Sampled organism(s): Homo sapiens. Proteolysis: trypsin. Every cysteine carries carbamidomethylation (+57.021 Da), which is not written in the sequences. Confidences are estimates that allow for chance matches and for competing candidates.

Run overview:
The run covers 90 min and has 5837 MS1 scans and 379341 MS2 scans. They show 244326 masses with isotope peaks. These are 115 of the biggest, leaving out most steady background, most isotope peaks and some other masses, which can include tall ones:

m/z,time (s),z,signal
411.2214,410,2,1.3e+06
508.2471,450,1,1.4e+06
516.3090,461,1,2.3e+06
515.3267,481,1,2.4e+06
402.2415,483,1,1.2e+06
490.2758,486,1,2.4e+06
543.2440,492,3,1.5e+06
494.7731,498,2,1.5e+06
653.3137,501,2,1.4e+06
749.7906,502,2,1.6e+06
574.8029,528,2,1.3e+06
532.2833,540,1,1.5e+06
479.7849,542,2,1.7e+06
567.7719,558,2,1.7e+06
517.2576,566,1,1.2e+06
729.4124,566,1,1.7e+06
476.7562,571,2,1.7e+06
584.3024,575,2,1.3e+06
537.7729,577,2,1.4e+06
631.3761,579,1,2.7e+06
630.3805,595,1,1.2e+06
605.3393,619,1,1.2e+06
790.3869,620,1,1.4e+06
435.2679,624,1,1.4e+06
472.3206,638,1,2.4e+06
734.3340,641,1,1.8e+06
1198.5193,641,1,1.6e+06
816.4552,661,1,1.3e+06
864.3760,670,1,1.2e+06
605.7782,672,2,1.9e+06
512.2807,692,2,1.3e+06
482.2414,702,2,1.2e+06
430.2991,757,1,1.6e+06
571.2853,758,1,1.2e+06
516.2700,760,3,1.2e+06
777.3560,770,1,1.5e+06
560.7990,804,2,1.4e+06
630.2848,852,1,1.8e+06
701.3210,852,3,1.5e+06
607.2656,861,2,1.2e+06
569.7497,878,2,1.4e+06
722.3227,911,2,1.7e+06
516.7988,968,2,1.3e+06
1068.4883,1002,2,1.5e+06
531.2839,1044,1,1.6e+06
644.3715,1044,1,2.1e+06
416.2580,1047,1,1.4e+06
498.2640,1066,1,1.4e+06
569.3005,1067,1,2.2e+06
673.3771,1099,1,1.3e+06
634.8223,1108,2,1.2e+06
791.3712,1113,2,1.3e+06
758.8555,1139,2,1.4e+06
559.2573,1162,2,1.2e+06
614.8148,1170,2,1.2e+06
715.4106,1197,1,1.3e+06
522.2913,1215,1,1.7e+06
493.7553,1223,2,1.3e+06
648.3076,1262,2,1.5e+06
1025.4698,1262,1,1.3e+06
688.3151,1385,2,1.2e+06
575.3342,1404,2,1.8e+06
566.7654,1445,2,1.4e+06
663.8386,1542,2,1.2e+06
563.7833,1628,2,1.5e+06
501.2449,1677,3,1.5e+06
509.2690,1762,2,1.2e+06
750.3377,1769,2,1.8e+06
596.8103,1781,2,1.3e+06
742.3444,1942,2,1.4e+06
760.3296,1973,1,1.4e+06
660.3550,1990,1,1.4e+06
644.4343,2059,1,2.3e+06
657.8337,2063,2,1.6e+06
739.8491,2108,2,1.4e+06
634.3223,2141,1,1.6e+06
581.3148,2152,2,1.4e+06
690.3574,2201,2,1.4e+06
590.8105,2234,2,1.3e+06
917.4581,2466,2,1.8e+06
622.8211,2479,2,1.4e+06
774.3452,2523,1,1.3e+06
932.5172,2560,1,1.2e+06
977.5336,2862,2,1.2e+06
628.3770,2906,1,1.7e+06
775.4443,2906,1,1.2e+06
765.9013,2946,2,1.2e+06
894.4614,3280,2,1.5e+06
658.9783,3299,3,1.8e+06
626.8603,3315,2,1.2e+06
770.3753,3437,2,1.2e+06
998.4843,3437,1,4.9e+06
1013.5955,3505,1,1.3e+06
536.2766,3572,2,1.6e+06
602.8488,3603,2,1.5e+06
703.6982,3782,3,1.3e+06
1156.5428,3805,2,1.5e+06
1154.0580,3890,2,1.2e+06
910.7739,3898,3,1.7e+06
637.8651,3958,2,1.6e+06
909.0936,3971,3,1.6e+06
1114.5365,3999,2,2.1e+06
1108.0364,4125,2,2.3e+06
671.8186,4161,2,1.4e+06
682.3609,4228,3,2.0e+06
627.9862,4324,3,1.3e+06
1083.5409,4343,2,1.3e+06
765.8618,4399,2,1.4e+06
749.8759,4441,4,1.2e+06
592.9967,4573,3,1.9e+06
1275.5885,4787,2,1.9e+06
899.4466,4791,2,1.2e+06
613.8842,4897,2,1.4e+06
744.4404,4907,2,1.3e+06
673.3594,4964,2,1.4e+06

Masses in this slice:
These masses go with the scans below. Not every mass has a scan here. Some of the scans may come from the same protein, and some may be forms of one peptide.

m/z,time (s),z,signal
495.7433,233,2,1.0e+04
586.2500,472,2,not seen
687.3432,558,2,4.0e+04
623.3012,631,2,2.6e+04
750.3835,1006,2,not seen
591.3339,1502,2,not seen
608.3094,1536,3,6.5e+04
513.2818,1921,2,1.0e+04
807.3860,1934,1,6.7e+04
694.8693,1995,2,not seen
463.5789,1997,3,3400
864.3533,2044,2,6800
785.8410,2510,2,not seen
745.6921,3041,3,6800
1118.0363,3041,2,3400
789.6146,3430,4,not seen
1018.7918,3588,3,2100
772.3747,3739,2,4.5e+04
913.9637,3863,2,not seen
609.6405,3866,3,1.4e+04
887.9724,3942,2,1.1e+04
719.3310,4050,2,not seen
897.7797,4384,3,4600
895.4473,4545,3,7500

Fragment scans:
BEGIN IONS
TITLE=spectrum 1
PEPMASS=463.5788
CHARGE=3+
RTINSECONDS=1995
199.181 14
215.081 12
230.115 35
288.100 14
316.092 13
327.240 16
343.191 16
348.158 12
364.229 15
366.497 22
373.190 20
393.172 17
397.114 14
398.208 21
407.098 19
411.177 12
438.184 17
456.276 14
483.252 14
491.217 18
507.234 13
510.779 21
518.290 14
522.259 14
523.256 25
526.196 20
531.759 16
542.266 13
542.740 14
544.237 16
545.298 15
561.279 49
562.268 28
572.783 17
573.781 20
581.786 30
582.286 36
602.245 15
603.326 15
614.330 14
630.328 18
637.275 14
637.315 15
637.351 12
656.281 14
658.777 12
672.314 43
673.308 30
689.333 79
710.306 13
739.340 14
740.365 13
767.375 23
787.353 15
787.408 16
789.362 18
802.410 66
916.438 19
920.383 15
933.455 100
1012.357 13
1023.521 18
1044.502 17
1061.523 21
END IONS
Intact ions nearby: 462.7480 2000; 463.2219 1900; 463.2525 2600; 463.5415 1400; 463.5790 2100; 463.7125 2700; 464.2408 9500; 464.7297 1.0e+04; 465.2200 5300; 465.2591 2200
Top hit: IITQMLQYHNK
Reliability: almost certain, 99%
Fragment annotation: 933.455 -> y7, 689.333 -> y5, 802.410 -> y6, 561.279 -> y4, 672.314 -> y5-NH3, 582.286 -> y9(2+) M+1, 581.786 -> y9(2+), 398.208 -> y3, 1061.523 -> y8, 373.190 -> internal QML, 916.438 -> y7-NH3, 572.783 -> y9-H2O(2+), 1044.502 -> y8-NH3, 199.181 -> a2, 456.276 -> b4, 542.266 -> internal LQYH

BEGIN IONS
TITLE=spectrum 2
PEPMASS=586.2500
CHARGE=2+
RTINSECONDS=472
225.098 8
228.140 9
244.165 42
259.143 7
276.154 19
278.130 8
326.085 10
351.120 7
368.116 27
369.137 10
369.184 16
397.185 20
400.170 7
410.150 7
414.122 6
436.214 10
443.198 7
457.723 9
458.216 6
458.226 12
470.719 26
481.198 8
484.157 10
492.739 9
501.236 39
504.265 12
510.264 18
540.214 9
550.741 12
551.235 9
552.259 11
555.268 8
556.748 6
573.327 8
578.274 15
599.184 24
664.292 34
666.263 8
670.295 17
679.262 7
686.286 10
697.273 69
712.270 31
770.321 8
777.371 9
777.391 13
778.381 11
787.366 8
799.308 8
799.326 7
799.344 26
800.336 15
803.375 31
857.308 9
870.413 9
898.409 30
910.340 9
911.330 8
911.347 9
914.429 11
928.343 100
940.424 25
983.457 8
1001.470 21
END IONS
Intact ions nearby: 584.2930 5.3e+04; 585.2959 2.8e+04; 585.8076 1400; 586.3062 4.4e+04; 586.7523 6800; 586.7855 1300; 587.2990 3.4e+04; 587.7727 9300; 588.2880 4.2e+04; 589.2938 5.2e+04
Top hit: ACHDDITDPK
Reliability: almost certain, 99%
Fragment annotation: 928.343 -> b8, 244.165 -> y2, 712.270 -> b6, 803.375 -> y7, 368.116 -> internal HDD, 470.719 -> y8(2+), 940.424 -> y8, 599.184 -> b5, 550.741 -> y9(2+), 484.157 -> b4, 369.137 -> b3, 911.347 -> b8-H2O M+1, 910.340 -> b8-H2O, 573.327 -> y5, 351.120 -> b3-H2O

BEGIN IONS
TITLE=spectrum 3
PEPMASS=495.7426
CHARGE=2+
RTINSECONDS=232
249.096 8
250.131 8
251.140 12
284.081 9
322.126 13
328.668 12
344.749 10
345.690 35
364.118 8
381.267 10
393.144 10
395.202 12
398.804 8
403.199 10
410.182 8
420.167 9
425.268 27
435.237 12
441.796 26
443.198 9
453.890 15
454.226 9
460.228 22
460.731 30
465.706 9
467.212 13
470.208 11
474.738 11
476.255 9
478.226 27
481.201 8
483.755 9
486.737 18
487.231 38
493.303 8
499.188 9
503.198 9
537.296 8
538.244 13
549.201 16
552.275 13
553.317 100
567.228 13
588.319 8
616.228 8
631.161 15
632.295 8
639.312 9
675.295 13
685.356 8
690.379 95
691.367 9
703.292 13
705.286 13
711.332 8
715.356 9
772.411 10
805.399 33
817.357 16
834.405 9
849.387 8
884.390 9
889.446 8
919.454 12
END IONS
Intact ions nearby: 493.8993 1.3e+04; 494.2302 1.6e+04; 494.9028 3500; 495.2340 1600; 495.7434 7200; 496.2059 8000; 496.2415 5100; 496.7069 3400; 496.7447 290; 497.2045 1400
Top hit: ANDHQHIR
Reliability: almost certain, 99%
Fragment annotation: 553.317 -> y4, 690.379 -> y5, 487.231 -> prec-NH3(2+), 345.690 -> y5(2+), 805.399 -> y6, 425.268 -> y3, 460.228 -> y7(2+), 486.737 -> prec-H2O(2+), 549.201 -> b5-NH3, 675.295 -> a6, 703.292 -> b6, 919.454 -> y7, 403.199 -> y6(2+), 420.167 -> b4-H2O

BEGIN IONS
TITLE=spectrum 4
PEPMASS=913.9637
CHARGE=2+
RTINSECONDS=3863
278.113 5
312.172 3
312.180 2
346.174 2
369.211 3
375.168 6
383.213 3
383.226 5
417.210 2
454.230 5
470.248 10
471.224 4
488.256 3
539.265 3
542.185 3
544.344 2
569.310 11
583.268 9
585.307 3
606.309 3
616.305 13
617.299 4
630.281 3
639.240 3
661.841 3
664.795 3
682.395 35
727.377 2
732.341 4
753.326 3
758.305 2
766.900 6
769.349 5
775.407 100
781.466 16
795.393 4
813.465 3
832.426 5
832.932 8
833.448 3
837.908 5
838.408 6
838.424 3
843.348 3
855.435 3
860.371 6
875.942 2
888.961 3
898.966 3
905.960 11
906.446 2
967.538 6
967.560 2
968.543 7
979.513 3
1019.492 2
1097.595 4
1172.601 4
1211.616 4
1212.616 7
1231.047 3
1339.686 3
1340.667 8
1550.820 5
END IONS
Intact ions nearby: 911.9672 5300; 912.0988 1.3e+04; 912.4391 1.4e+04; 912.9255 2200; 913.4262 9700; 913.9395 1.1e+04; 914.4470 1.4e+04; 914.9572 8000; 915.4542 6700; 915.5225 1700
Top hit: YNPLQDEWVLVSAHR
Reliability: almost certain, 99%
Fragment annotation: 775.407 -> y13(2+), 682.395 -> y6, 781.466 -> y7, 616.305 -> b5, 569.310 -> y5, 470.248 -> y4, 583.268 -> internal PLQDE, 1340.667 -> b11-NH3, 832.932 -> y14(2+) M+1, 860.371 -> b7, 766.900 -> y13-NH3(2+), 375.168 -> b3, 967.538 -> y8, 832.426 -> y14(2+), 769.349 -> internal PLQDEW, 454.230 -> internal PLQD, 278.113 -> b2, 1211.616 -> y10, 471.224 -> b4-NH3, 383.213 -> y3, 843.348 -> b7-NH3, 606.309 -> y10(2+), 488.256 -> b4, 1339.686 -> y11, 312.180 -> y2

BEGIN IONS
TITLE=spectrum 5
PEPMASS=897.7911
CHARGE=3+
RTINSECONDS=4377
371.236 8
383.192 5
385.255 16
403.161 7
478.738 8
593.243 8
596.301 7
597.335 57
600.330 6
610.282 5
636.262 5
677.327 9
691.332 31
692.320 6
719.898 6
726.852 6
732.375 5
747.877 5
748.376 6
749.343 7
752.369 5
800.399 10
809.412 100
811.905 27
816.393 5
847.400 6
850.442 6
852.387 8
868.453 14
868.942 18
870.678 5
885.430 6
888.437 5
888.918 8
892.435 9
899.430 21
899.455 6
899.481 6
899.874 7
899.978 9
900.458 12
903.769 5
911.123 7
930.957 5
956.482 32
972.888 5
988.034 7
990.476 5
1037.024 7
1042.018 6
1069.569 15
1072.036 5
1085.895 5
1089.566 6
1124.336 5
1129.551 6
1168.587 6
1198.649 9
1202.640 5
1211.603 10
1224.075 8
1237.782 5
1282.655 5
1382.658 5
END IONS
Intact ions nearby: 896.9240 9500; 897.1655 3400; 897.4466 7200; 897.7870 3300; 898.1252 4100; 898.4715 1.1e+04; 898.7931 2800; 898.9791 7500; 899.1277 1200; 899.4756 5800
Top hit: AVVSGDSSAHLVEEIQLFPDPEPVR
Reliability: highly likely, 90%
Fragment annotation: 809.412 -> y7, 597.335 -> y5, 956.482 -> y8, 691.332 -> b14(2+), 811.905 -> b16(2+), 1069.569 -> y9, 868.453 -> b17(2+), 1211.603 -> y22(2+), 478.738 -> y8(2+), 371.236 -> y3, 748.376 -> b15(2+) M+1, 747.877 -> b15(2+)

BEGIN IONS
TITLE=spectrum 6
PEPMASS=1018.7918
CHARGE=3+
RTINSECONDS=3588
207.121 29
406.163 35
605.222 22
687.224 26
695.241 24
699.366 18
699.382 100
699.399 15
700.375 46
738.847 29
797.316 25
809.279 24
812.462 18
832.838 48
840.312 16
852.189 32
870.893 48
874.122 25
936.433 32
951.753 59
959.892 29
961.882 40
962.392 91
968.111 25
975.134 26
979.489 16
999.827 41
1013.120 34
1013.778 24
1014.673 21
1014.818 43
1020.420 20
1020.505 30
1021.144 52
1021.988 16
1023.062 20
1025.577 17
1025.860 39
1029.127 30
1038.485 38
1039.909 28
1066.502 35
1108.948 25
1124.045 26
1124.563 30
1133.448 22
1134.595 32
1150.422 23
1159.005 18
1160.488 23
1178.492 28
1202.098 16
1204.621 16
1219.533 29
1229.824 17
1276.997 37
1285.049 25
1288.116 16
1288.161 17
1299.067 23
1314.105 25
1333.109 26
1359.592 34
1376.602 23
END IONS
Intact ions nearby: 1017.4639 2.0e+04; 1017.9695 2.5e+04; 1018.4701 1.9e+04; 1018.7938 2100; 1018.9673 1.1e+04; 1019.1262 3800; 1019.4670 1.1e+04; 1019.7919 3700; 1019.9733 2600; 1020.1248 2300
Top hit: GAMMGCSNPHPHCQVWASSFLPDIAQR
Reliability: highly likely, 90%
Fragment annotation: 699.382 -> y6, 832.838 -> b15(2+), 1066.502 -> y18-NH3(2+), 1013.120 -> prec-NH3(3+), 1178.492 -> b21(2+), 1039.909 -> b19-NH3(2+), 809.279 -> b8, 695.241 -> b7, 1376.602 -> b25(2+), 812.462 -> y7, 1204.621 -> y11

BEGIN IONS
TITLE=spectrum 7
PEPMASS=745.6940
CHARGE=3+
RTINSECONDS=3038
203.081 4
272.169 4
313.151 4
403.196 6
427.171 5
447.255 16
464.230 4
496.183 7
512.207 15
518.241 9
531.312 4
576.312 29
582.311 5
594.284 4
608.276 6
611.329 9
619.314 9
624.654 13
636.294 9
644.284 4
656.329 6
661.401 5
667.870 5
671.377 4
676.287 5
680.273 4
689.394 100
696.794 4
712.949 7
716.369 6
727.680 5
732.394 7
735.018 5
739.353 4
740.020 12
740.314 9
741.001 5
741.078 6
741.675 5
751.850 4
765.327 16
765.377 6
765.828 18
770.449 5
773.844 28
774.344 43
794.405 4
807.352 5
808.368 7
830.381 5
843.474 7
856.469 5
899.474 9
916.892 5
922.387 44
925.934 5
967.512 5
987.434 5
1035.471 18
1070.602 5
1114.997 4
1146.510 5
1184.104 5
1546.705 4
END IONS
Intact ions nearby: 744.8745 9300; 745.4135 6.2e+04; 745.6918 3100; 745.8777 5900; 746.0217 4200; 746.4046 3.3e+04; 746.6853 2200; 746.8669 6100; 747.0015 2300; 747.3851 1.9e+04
Top hit: HDPLLIPGNDQIDNMDSNVK
Reliability: highly likely, 90%
Fragment annotation: 689.394 -> b6, 922.387 -> y8, 774.344 -> y14(2+) M+1, 576.312 -> b5, 773.844 -> y14(2+), 765.828 -> y14-NH3(2+) M+1, 1035.471 -> y9, 447.255 -> y4, 765.327 -> y14-NH3(2+), 512.207 -> internal PGNDQ, 740.020 -> prec-NH3(3+), 518.241 -> y9(2+), 843.474 -> b8, 676.287 -> y6-NH3, 1146.510 -> y10-NH3, 830.381 -> y15(2+), 661.401 -> a6, 807.352 -> y7, 671.377 -> b6-H2O, 696.794 -> y12(2+)

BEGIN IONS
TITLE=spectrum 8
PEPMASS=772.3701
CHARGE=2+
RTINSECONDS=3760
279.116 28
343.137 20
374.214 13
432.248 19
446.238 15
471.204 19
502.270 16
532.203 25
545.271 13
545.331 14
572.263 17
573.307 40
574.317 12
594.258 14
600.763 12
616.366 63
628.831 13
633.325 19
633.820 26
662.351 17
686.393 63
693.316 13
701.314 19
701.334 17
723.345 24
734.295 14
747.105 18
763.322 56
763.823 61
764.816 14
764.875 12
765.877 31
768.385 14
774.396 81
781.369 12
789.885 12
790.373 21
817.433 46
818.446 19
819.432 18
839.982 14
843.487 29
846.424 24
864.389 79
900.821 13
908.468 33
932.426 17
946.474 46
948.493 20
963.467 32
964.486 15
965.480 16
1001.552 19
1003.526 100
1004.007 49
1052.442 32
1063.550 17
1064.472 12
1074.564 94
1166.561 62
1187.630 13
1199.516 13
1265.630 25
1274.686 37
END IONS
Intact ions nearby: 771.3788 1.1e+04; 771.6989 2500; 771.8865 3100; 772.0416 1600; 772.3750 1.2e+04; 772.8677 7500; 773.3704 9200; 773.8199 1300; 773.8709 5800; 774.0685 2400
Top hit: FMVGYEMLAQAQR
Reliability: almost certain, 99%
Fragment annotation: 686.393 -> y6, 1166.561 -> y10, 817.433 -> y7, 946.474 -> y8, 573.307 -> y5, 279.116 -> b2, 1265.630 -> y11, 502.270 -> y4, 374.214 -> y3

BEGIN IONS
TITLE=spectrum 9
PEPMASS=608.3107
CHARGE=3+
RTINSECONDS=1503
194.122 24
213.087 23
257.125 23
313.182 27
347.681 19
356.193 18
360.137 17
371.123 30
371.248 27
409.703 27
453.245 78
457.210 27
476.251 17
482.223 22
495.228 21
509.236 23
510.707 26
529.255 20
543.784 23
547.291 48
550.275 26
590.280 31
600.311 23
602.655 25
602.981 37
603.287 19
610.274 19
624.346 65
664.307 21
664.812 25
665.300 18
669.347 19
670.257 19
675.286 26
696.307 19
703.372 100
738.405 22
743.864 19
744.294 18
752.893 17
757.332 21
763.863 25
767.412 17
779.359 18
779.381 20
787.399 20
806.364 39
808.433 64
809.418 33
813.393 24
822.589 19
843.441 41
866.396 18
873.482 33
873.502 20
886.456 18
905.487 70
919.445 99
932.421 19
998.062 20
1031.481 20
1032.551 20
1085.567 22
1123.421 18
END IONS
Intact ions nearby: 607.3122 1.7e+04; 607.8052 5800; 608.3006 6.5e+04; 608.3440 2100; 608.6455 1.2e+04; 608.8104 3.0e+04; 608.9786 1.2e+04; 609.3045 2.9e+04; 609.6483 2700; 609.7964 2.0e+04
Top hit: HLTEEKPDGLINEATR
Reliability: highly likely, 90%
Fragment annotation: 703.372 -> y6, 843.441 -> y15(2+), 873.482 -> y8, 590.280 -> y5, 409.703 -> b7-NH3(2+), 1085.567 -> y10, 495.228 -> b9-H2O(2+), 610.274 -> b5, 476.251 -> y4

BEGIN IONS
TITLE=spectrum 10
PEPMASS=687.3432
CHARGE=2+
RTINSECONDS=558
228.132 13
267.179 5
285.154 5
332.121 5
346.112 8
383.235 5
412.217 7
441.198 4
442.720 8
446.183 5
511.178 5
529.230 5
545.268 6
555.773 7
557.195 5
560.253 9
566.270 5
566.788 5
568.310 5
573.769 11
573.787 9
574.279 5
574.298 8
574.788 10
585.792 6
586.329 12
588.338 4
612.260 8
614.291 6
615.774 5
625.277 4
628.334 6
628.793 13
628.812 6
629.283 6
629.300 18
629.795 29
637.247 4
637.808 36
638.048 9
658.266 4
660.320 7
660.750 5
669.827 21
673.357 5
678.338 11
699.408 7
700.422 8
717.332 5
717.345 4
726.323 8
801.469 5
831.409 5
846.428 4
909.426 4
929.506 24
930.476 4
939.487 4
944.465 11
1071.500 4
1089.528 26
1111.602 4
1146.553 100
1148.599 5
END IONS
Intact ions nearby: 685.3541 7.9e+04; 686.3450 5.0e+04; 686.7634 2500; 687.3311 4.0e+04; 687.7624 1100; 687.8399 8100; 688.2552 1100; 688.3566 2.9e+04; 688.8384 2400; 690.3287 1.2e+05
Top hit: VQGCETLRPGEK
Reliability: almost certain, 99%
Fragment annotation: 1146.553 -> y10, 637.808 -> y11(2+), 1089.528 -> y9, 929.506 -> y8, 629.300 -> y11-NH3(2+), 228.132 -> b2, 586.329 -> y5, 678.338 -> prec-H2O(2+), 944.465 -> b8, 573.787 -> y10(2+), 699.408 -> y6, 412.217 -> y4-H2O, 628.812 -> y11-H2O(2+), 614.291 -> b11(2+), 545.268 -> y9(2+), 557.195 -> b5-NH3, 285.154 -> b3, 568.310 -> y5-H2O

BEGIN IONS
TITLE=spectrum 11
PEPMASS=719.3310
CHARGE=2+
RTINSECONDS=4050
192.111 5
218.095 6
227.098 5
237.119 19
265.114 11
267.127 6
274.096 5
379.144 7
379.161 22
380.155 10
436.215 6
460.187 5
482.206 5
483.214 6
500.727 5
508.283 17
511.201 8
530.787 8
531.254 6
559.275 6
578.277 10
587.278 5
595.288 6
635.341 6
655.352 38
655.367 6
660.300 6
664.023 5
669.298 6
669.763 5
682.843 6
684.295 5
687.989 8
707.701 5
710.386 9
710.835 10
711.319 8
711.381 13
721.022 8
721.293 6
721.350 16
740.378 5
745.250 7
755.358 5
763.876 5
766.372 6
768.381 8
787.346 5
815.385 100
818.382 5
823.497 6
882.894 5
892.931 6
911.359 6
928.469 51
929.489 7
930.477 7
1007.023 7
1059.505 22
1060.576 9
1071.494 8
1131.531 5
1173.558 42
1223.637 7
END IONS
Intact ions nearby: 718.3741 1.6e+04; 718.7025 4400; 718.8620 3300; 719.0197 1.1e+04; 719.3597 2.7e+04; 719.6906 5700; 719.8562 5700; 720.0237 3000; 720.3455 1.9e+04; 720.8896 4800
Top hit: TYNMLCFGIYR
Reliability: almost certain, 99%
Fragment annotation: 815.385 -> y6, 928.469 -> y7, 1173.558 -> y9, 655.352 -> y5, 1059.505 -> y8, 379.161 -> b3, 237.119 -> a2, 508.283 -> y4, 265.114 -> b2, 660.300 -> y10-NH3(2+), 587.278 -> y9(2+)

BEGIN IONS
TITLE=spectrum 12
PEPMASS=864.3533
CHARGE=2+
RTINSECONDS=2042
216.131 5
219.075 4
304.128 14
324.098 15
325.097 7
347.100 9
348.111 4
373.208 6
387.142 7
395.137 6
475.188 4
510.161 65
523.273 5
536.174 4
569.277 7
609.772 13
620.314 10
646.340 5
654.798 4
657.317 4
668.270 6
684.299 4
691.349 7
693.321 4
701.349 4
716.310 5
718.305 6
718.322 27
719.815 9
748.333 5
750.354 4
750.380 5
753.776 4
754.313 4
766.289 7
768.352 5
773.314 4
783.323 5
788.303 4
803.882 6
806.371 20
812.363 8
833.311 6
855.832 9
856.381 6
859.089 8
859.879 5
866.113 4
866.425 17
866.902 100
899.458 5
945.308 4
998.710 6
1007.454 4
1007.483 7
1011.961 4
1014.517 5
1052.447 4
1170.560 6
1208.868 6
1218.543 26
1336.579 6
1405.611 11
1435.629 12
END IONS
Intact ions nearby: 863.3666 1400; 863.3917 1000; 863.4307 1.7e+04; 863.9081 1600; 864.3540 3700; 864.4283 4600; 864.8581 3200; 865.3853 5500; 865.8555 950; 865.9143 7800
Top hit: YCADPDAEDASNIMR
Reliability: highly likely, 90%
Fragment annotation: 510.161 -> b4, 1218.543 -> y11, 806.371 -> y7, 324.098 -> b2, 609.772 -> y11(2+), 620.314 -> y5, 855.832 -> prec-NH3(2+), 347.100 -> internal CAD, 691.349 -> y6, 395.137 -> b3

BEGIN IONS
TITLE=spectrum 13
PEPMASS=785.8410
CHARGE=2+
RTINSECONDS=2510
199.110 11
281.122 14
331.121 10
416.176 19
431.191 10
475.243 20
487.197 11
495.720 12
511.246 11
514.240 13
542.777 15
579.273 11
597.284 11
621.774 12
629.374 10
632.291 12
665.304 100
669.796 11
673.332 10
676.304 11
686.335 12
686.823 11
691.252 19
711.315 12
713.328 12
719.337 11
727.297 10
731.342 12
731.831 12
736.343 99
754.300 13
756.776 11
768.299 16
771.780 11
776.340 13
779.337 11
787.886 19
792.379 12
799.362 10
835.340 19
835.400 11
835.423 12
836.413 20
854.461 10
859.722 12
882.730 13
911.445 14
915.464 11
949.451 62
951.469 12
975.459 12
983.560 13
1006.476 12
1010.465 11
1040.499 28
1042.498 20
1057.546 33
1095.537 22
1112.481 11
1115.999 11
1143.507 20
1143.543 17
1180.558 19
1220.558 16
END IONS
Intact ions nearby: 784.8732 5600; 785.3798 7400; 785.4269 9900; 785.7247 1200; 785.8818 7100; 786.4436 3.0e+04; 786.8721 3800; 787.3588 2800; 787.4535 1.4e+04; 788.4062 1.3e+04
Top hit: MTCTQNVAPDMFR
Reliability: more likely than not, 80%
Fragment annotation: 665.304 -> y5, 736.343 -> y6, 949.451 -> y8, 835.340 -> b7, 711.315 -> y12-H2O(2+), 669.796 -> y11(2+)

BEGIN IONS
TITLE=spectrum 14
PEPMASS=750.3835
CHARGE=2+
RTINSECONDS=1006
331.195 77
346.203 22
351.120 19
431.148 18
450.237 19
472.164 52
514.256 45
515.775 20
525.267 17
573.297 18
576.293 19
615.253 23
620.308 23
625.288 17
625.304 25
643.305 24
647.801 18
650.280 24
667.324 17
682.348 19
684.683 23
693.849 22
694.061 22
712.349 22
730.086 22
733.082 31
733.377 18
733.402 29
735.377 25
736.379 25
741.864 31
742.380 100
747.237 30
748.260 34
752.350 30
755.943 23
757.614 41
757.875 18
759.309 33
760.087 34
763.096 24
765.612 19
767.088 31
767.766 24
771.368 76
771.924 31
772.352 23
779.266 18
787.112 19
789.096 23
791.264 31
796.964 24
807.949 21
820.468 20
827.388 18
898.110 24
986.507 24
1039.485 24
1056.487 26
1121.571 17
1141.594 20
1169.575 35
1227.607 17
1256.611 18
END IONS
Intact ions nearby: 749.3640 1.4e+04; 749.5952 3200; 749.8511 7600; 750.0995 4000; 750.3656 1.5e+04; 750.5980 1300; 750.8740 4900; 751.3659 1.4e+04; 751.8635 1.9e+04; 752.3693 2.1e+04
Top hit: RLEDEQPSTLSPK
Reliability: almost certain, 99%
Fragment annotation: 331.195 -> y3, 771.368 -> b6, 514.256 -> b4, 1169.575 -> b10, 741.864 -> prec-NH3(2+), 1056.487 -> b9, 1039.485 -> b9-NH3, 986.507 -> y9, 643.305 -> b5, 576.293 -> b10-H2O(2+), 1256.611 -> b11, 625.288 -> b5-H2O

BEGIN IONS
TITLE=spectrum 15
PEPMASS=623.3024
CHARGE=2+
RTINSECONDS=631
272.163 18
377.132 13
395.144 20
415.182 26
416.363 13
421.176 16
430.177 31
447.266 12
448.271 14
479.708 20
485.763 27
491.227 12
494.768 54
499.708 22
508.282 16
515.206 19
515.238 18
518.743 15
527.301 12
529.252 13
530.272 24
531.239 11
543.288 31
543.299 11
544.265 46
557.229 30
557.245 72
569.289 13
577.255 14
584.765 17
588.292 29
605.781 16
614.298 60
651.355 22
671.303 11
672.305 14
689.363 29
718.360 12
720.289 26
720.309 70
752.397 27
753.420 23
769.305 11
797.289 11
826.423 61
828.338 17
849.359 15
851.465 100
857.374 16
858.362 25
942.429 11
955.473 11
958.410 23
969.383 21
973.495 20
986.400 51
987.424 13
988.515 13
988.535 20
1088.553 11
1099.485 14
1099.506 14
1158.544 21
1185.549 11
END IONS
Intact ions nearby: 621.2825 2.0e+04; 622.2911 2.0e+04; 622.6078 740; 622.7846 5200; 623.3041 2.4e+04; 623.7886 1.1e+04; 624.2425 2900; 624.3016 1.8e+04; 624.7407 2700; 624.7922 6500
Top hit: ASNFHYHELK
Reliability: almost certain, 99%
Fragment annotation: 557.245 -> b5, 720.309 -> b6, 826.423 -> y6, 614.298 -> prec-H2O(2+), 986.400 -> b8, 544.265 -> y8(2+), 689.363 -> y5, 969.383 -> b8-NH3, 973.495 -> y7, 508.282 -> y4-H2O, 857.374 -> b7, 1099.506 -> b9, 529.252 -> a5, 955.473 -> y7-H2O

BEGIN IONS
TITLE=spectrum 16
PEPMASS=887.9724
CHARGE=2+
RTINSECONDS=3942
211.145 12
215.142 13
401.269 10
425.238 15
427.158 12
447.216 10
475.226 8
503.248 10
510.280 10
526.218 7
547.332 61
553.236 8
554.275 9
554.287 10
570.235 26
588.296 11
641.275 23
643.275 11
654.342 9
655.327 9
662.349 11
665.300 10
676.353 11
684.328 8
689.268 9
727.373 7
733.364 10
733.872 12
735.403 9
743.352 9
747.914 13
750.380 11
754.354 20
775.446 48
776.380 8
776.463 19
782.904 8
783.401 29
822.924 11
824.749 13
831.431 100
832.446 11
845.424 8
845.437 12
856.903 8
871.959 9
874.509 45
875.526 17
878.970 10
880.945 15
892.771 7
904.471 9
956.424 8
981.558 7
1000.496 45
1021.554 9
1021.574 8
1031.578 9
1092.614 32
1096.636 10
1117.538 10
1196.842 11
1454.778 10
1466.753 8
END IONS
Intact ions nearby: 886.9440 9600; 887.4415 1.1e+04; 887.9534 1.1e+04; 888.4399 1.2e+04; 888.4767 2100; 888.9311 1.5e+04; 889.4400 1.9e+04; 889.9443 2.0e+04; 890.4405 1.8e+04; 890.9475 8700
Top hit: IPVDEEAFVIDFKPR
Reliability: almost certain, 99%
Fragment annotation: 831.431 -> y14(2+), 547.332 -> y4, 775.446 -> y6, 874.509 -> y7, 1000.496 -> b9, 1092.614 -> y9, 570.235 -> internal PVDEE, 641.275 -> internal PVDEEA, 754.354 -> b7, 425.238 -> b4, 211.145 -> b2, 733.872 -> y12(2+) M+1, 822.924 -> y14-NH3(2+), 662.349 -> y5, 733.364 -> y12(2+), 878.970 -> prec-H2O(2+), 554.287 -> b5, 782.904 -> y13(2+), 1021.574 -> y8

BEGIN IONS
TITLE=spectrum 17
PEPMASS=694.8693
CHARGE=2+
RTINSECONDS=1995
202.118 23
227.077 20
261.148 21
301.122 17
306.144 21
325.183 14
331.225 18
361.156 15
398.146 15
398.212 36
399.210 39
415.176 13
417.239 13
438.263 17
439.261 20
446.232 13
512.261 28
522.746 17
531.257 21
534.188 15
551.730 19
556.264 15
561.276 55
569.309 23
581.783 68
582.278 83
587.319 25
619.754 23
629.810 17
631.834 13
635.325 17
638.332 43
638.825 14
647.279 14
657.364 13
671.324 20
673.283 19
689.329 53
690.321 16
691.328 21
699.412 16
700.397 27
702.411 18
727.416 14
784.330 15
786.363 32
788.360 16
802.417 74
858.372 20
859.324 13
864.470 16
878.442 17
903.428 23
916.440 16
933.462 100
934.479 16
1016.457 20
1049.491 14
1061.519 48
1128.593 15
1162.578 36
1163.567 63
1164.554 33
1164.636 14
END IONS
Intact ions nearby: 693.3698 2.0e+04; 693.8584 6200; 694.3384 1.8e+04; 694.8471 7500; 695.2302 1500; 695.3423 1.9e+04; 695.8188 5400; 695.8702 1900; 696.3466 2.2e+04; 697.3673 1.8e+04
The same neutral mass as scan 1, at another charge and at about the same time. The peaks in common include that scan's y3, y4, y5, y6, y7, y8 and y9(2+).
Top hit: IITQMLQYHNK
Reliability: almost certain, 99%
Fragment annotation: 933.462 -> y7, 802.417 -> y6, 581.783 -> y9(2+), 561.276 -> y4, 689.329 -> y5, 1061.519 -> y8, 638.332 -> y10(2+), 398.212 -> y3, 1162.578 -> y9, 700.397 -> b6, 587.319 -> b5, 569.309 -> b5-H2O, 531.257 -> y8(2+), 439.261 -> b4-NH3, 438.263 -> b4-H2O, 629.810 -> y10-NH3(2+), 522.746 -> y8-NH3(2+), 916.440 -> y7-NH3, 1128.593 -> b9

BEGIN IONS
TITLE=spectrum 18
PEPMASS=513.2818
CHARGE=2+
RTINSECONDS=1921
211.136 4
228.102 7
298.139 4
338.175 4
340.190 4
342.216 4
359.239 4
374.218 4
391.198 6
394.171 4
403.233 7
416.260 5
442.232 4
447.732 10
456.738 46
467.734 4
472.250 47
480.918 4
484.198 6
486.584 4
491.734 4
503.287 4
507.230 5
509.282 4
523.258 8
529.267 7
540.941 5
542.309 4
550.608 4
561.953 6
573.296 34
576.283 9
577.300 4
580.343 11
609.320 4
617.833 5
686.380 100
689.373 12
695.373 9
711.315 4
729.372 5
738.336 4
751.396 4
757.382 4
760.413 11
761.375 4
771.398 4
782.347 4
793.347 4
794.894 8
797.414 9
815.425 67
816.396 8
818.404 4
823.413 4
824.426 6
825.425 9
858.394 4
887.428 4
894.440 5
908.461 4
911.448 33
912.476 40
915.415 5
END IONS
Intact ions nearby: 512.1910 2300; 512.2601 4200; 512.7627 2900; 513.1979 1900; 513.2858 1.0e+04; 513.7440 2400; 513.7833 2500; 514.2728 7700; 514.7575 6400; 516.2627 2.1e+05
Top hit: LPELTPAER
Reliability: almost certain, 99%
Fragment annotation: 686.380 -> y6, 815.425 -> y7, 472.250 -> y4, 456.738 -> y8(2+), 912.476 -> y8, 573.296 -> y5, 447.732 -> y8-H2O(2+), 797.414 -> y7-H2O, 340.190 -> b3, 298.139 -> internal PAE, 609.320 -> internal PELTPA

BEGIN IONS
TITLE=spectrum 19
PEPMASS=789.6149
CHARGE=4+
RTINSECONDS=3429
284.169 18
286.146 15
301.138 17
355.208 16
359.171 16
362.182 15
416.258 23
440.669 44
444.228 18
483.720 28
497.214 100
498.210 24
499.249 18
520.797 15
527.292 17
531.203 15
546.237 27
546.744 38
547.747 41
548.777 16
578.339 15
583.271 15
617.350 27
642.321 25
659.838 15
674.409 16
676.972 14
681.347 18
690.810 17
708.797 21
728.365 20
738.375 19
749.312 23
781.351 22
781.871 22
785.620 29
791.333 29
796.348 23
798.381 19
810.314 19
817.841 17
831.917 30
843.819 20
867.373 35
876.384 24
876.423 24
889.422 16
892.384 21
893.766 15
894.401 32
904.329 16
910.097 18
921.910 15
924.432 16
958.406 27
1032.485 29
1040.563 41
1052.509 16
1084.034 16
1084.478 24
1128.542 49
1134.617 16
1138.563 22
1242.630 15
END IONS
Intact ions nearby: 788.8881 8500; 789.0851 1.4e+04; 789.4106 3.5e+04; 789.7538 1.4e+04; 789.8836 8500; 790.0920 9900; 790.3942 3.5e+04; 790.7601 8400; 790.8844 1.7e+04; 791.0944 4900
Top hit: HFDMPHDIVASEDGTVYIGDAHTNTVWK
Reliability: about even, 60%
Fragment annotation: 497.214 -> b8(2+), 1128.542 -> y10, 440.669 -> b7(2+), 546.744 -> b9(2+), 867.373 -> b16-H2O(2+), 1032.485 -> y19(2+), 876.384 -> b16(2+), 1138.563 -> y21(2+), 817.841 -> b15-H2O(2+), 531.203 -> b4

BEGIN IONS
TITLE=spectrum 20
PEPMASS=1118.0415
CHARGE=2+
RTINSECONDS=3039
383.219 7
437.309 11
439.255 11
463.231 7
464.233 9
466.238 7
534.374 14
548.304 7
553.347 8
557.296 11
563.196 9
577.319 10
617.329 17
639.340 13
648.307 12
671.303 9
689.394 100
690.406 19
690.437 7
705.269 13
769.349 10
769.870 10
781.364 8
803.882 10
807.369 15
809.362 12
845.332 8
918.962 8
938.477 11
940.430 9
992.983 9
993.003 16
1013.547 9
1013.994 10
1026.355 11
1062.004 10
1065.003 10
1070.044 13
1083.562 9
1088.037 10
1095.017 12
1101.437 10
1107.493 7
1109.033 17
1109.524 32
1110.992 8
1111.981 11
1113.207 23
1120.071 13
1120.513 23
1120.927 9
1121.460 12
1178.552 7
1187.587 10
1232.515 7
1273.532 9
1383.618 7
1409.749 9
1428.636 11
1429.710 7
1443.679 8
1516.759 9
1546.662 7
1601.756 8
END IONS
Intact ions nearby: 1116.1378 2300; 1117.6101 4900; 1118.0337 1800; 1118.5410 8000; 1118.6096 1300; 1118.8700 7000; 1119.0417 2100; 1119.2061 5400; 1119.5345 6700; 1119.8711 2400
Top hit: HDPLLIPGNDQIDNMDSNVK
Reliability: about even, 60%
Fragment annotation: 689.394 -> b6, 1109.524 -> prec-NH3(2+), 1109.033 -> prec-H2O(2+), 807.369 -> y7, 437.309 -> internal PLLI, 439.255 -> internal DPLL, 1546.662 -> y14, 463.231 -> b4

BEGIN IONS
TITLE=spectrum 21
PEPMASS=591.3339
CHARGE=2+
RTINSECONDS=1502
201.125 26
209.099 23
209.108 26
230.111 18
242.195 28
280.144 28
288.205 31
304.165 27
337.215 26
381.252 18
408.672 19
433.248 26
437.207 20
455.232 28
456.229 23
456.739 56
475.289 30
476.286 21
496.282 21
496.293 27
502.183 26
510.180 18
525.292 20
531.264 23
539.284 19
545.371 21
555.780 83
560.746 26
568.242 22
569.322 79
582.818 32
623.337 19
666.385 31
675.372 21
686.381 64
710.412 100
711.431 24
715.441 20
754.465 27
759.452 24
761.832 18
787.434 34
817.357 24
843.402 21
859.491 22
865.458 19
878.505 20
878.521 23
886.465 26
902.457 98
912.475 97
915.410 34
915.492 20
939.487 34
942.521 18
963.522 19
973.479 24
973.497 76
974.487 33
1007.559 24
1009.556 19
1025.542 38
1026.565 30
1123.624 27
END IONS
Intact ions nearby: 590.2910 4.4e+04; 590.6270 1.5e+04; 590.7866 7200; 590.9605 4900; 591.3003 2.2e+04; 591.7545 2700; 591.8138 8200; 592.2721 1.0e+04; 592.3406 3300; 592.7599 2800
Relative to scan 18, the neutral mass is about 156.10 Da heavier. Recurring here: that scan's y6, y8 and y8(2+). Shifted by that mass: that scan's b3 to 496.293 (b4 here).
Top hit: RLPELTPAER
Reliability: almost certain, 98%
Fragment annotation: 710.412 -> b6, 912.475 -> y8, 686.381 -> y6, 456.739 -> y8(2+), 1025.542 -> y9, 582.818 -> prec-NH3(2+), 242.195 -> a2, 455.232 -> y4-NH3, 496.293 -> b4, 304.165 -> y2, 1007.559 -> b9, 878.505 -> b8

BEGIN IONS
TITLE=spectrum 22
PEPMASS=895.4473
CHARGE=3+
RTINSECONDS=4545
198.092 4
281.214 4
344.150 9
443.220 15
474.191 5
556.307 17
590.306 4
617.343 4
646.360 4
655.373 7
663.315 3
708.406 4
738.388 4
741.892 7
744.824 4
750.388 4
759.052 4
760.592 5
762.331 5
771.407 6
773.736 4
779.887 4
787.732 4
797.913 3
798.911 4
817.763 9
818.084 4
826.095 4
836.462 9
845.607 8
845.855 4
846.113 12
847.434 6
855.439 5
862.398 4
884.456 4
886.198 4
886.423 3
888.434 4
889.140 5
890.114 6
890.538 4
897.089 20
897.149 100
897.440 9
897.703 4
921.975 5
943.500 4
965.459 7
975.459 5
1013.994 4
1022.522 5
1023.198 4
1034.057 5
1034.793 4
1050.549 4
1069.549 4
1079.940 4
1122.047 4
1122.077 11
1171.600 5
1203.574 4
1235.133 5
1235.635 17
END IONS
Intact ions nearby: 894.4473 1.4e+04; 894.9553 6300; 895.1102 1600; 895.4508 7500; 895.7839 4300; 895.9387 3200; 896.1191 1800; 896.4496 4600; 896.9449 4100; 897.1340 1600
Top hit: SQQVIVQGVHELYDLEETPVSWK
Reliability: highly likely, 90%
Fragment annotation: 556.307 -> b5, 443.220 -> b4, 344.150 -> b3, 655.373 -> b6, 1235.133 -> y21(2+), 975.459 -> y8, 855.439 -> b15(2+), 1203.574 -> y10, 798.911 -> b14(2+)

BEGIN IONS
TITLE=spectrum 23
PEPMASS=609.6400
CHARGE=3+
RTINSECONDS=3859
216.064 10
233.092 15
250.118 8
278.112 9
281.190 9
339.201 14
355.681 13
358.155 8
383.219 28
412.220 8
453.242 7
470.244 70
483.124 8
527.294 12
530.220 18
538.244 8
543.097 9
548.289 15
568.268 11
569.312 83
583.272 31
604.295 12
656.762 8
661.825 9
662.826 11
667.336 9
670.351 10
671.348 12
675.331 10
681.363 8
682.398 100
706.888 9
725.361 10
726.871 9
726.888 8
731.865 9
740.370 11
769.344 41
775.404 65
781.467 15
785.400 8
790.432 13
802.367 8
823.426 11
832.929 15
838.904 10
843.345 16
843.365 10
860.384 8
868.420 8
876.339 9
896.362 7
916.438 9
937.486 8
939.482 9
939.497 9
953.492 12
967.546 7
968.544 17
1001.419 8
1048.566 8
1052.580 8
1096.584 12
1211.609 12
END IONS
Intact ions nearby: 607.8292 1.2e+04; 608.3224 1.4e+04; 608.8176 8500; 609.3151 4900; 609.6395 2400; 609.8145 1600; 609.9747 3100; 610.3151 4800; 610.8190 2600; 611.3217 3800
Same neutral mass as scan 4, in a different charge state and at about the same time. Recurring here: that scan's y3, y4, y5, y6, y7, y8, y10 and y13(2+).
Top hit: YNPLQDEWVLVSAHR
Reliability: almost certain, 99%
Fragment annotation: 682.398 -> y6, 569.312 -> y5, 470.244 -> y4, 775.404 -> y13(2+), 769.344 -> internal PLQDEW, 583.272 -> internal PLQDE, 383.219 -> y3, 530.220 -> internal DEWV, 843.345 -> b7-NH3, 781.467 -> y7, 339.201 -> internal PLQ, 1096.584 -> y9, 1211.609 -> y10, 823.426 -> y14-H2O(2+), 670.351 -> y11(2+), 661.825 -> y11-NH3(2+), 278.112 -> b2, 250.118 -> a2, 860.384 -> b7, 726.888 -> y12(2+), 967.546 -> y8, 453.242 -> internal NPLQ

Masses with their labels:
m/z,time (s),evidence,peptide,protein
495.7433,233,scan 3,ANDHQHIR,GALT
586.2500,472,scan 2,ACHDDITDPK,KCNMA1
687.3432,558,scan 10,VQGCETLRPGEK,SEMA4A
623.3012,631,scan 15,ASNFHYHELK,KCNMA1
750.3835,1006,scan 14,RLEDEQPSTLSPK,a variant or close relative of KCNMA1
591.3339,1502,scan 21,RLPELTPAER,GALT
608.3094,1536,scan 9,HLTEEKPDGLINEATR,ZNG1E (or a close relative)
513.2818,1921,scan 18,LPELTPAER,GALT
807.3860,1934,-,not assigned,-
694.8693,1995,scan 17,IITQMLQYHNK,KCNMA1
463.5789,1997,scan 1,IITQMLQYHNK,KCNMA1
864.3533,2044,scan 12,YCADPDAEDASNIMR,KCNMA1
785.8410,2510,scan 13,MTCTQNVAPDMFR (uncertain),"PAM, if the peptide is right"
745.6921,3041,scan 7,HDPLLIPGNDQIDNMDSNVK,KCNMA1
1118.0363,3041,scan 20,HDPLLIPGNDQIDNMDSNVK (uncertain),"KCNMA1, if the peptide is right"
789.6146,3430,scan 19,HFDMPHDIVASEDGTVYIGDAHTNTVWK (uncertain),"PAM, if the peptide is right"
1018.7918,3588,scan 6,GAMMGCSNPHPHCQVWASSFLPDIAQR,GALT
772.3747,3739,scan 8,FMVGYEMLAQAQR,GALT
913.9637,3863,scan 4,YNPLQDEWVLVSAHR,GALT
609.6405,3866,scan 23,YNPLQDEWVLVSAHR,GALT
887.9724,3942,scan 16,IPVDEEAFVIDFKPR,PAM
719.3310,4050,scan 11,TYNMLCFGIYR,KCNMA1
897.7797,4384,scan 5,AVVSGDSSAHLVEEIQLFPDPEPVR,SEMA4A
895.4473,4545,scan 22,SQQVIVQGVHELYDLEETPVSWK,ZNG1E (or a close relative)

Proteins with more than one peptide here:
- Scans 1, 2, 7, 11, 12, 14, 15 and 17: 7 peptides of Calcium-activated potassium channel subunit alpha-1 (KCNMA1, Q12791) or of its close relatives. Scan 20 may belong here too.
- Scans 3, 4, 6, 8, 18, 21 and 23: 6 peptides of Galactose-1-phosphate uridylyltransferase (GALT, P07902). These scans cover residues 26-48, 175-201, 263-272 and 335-347 of its 379 residues.
- Scans 5 and 10: 2 peptides of Semaphorin-4A (SEMA4A, Q9H3S1). These scans cover residues 446-470 and 716-727 of its 761 residues.
- Scans 9 and 22: 2 peptides of Zinc-regulated GTPase metalloprotein activator 1E (ZNG1E, Q5RIA9). These scans cover residues 177-192 and 326-348 of its 395 residues. Each could also come from a close relative.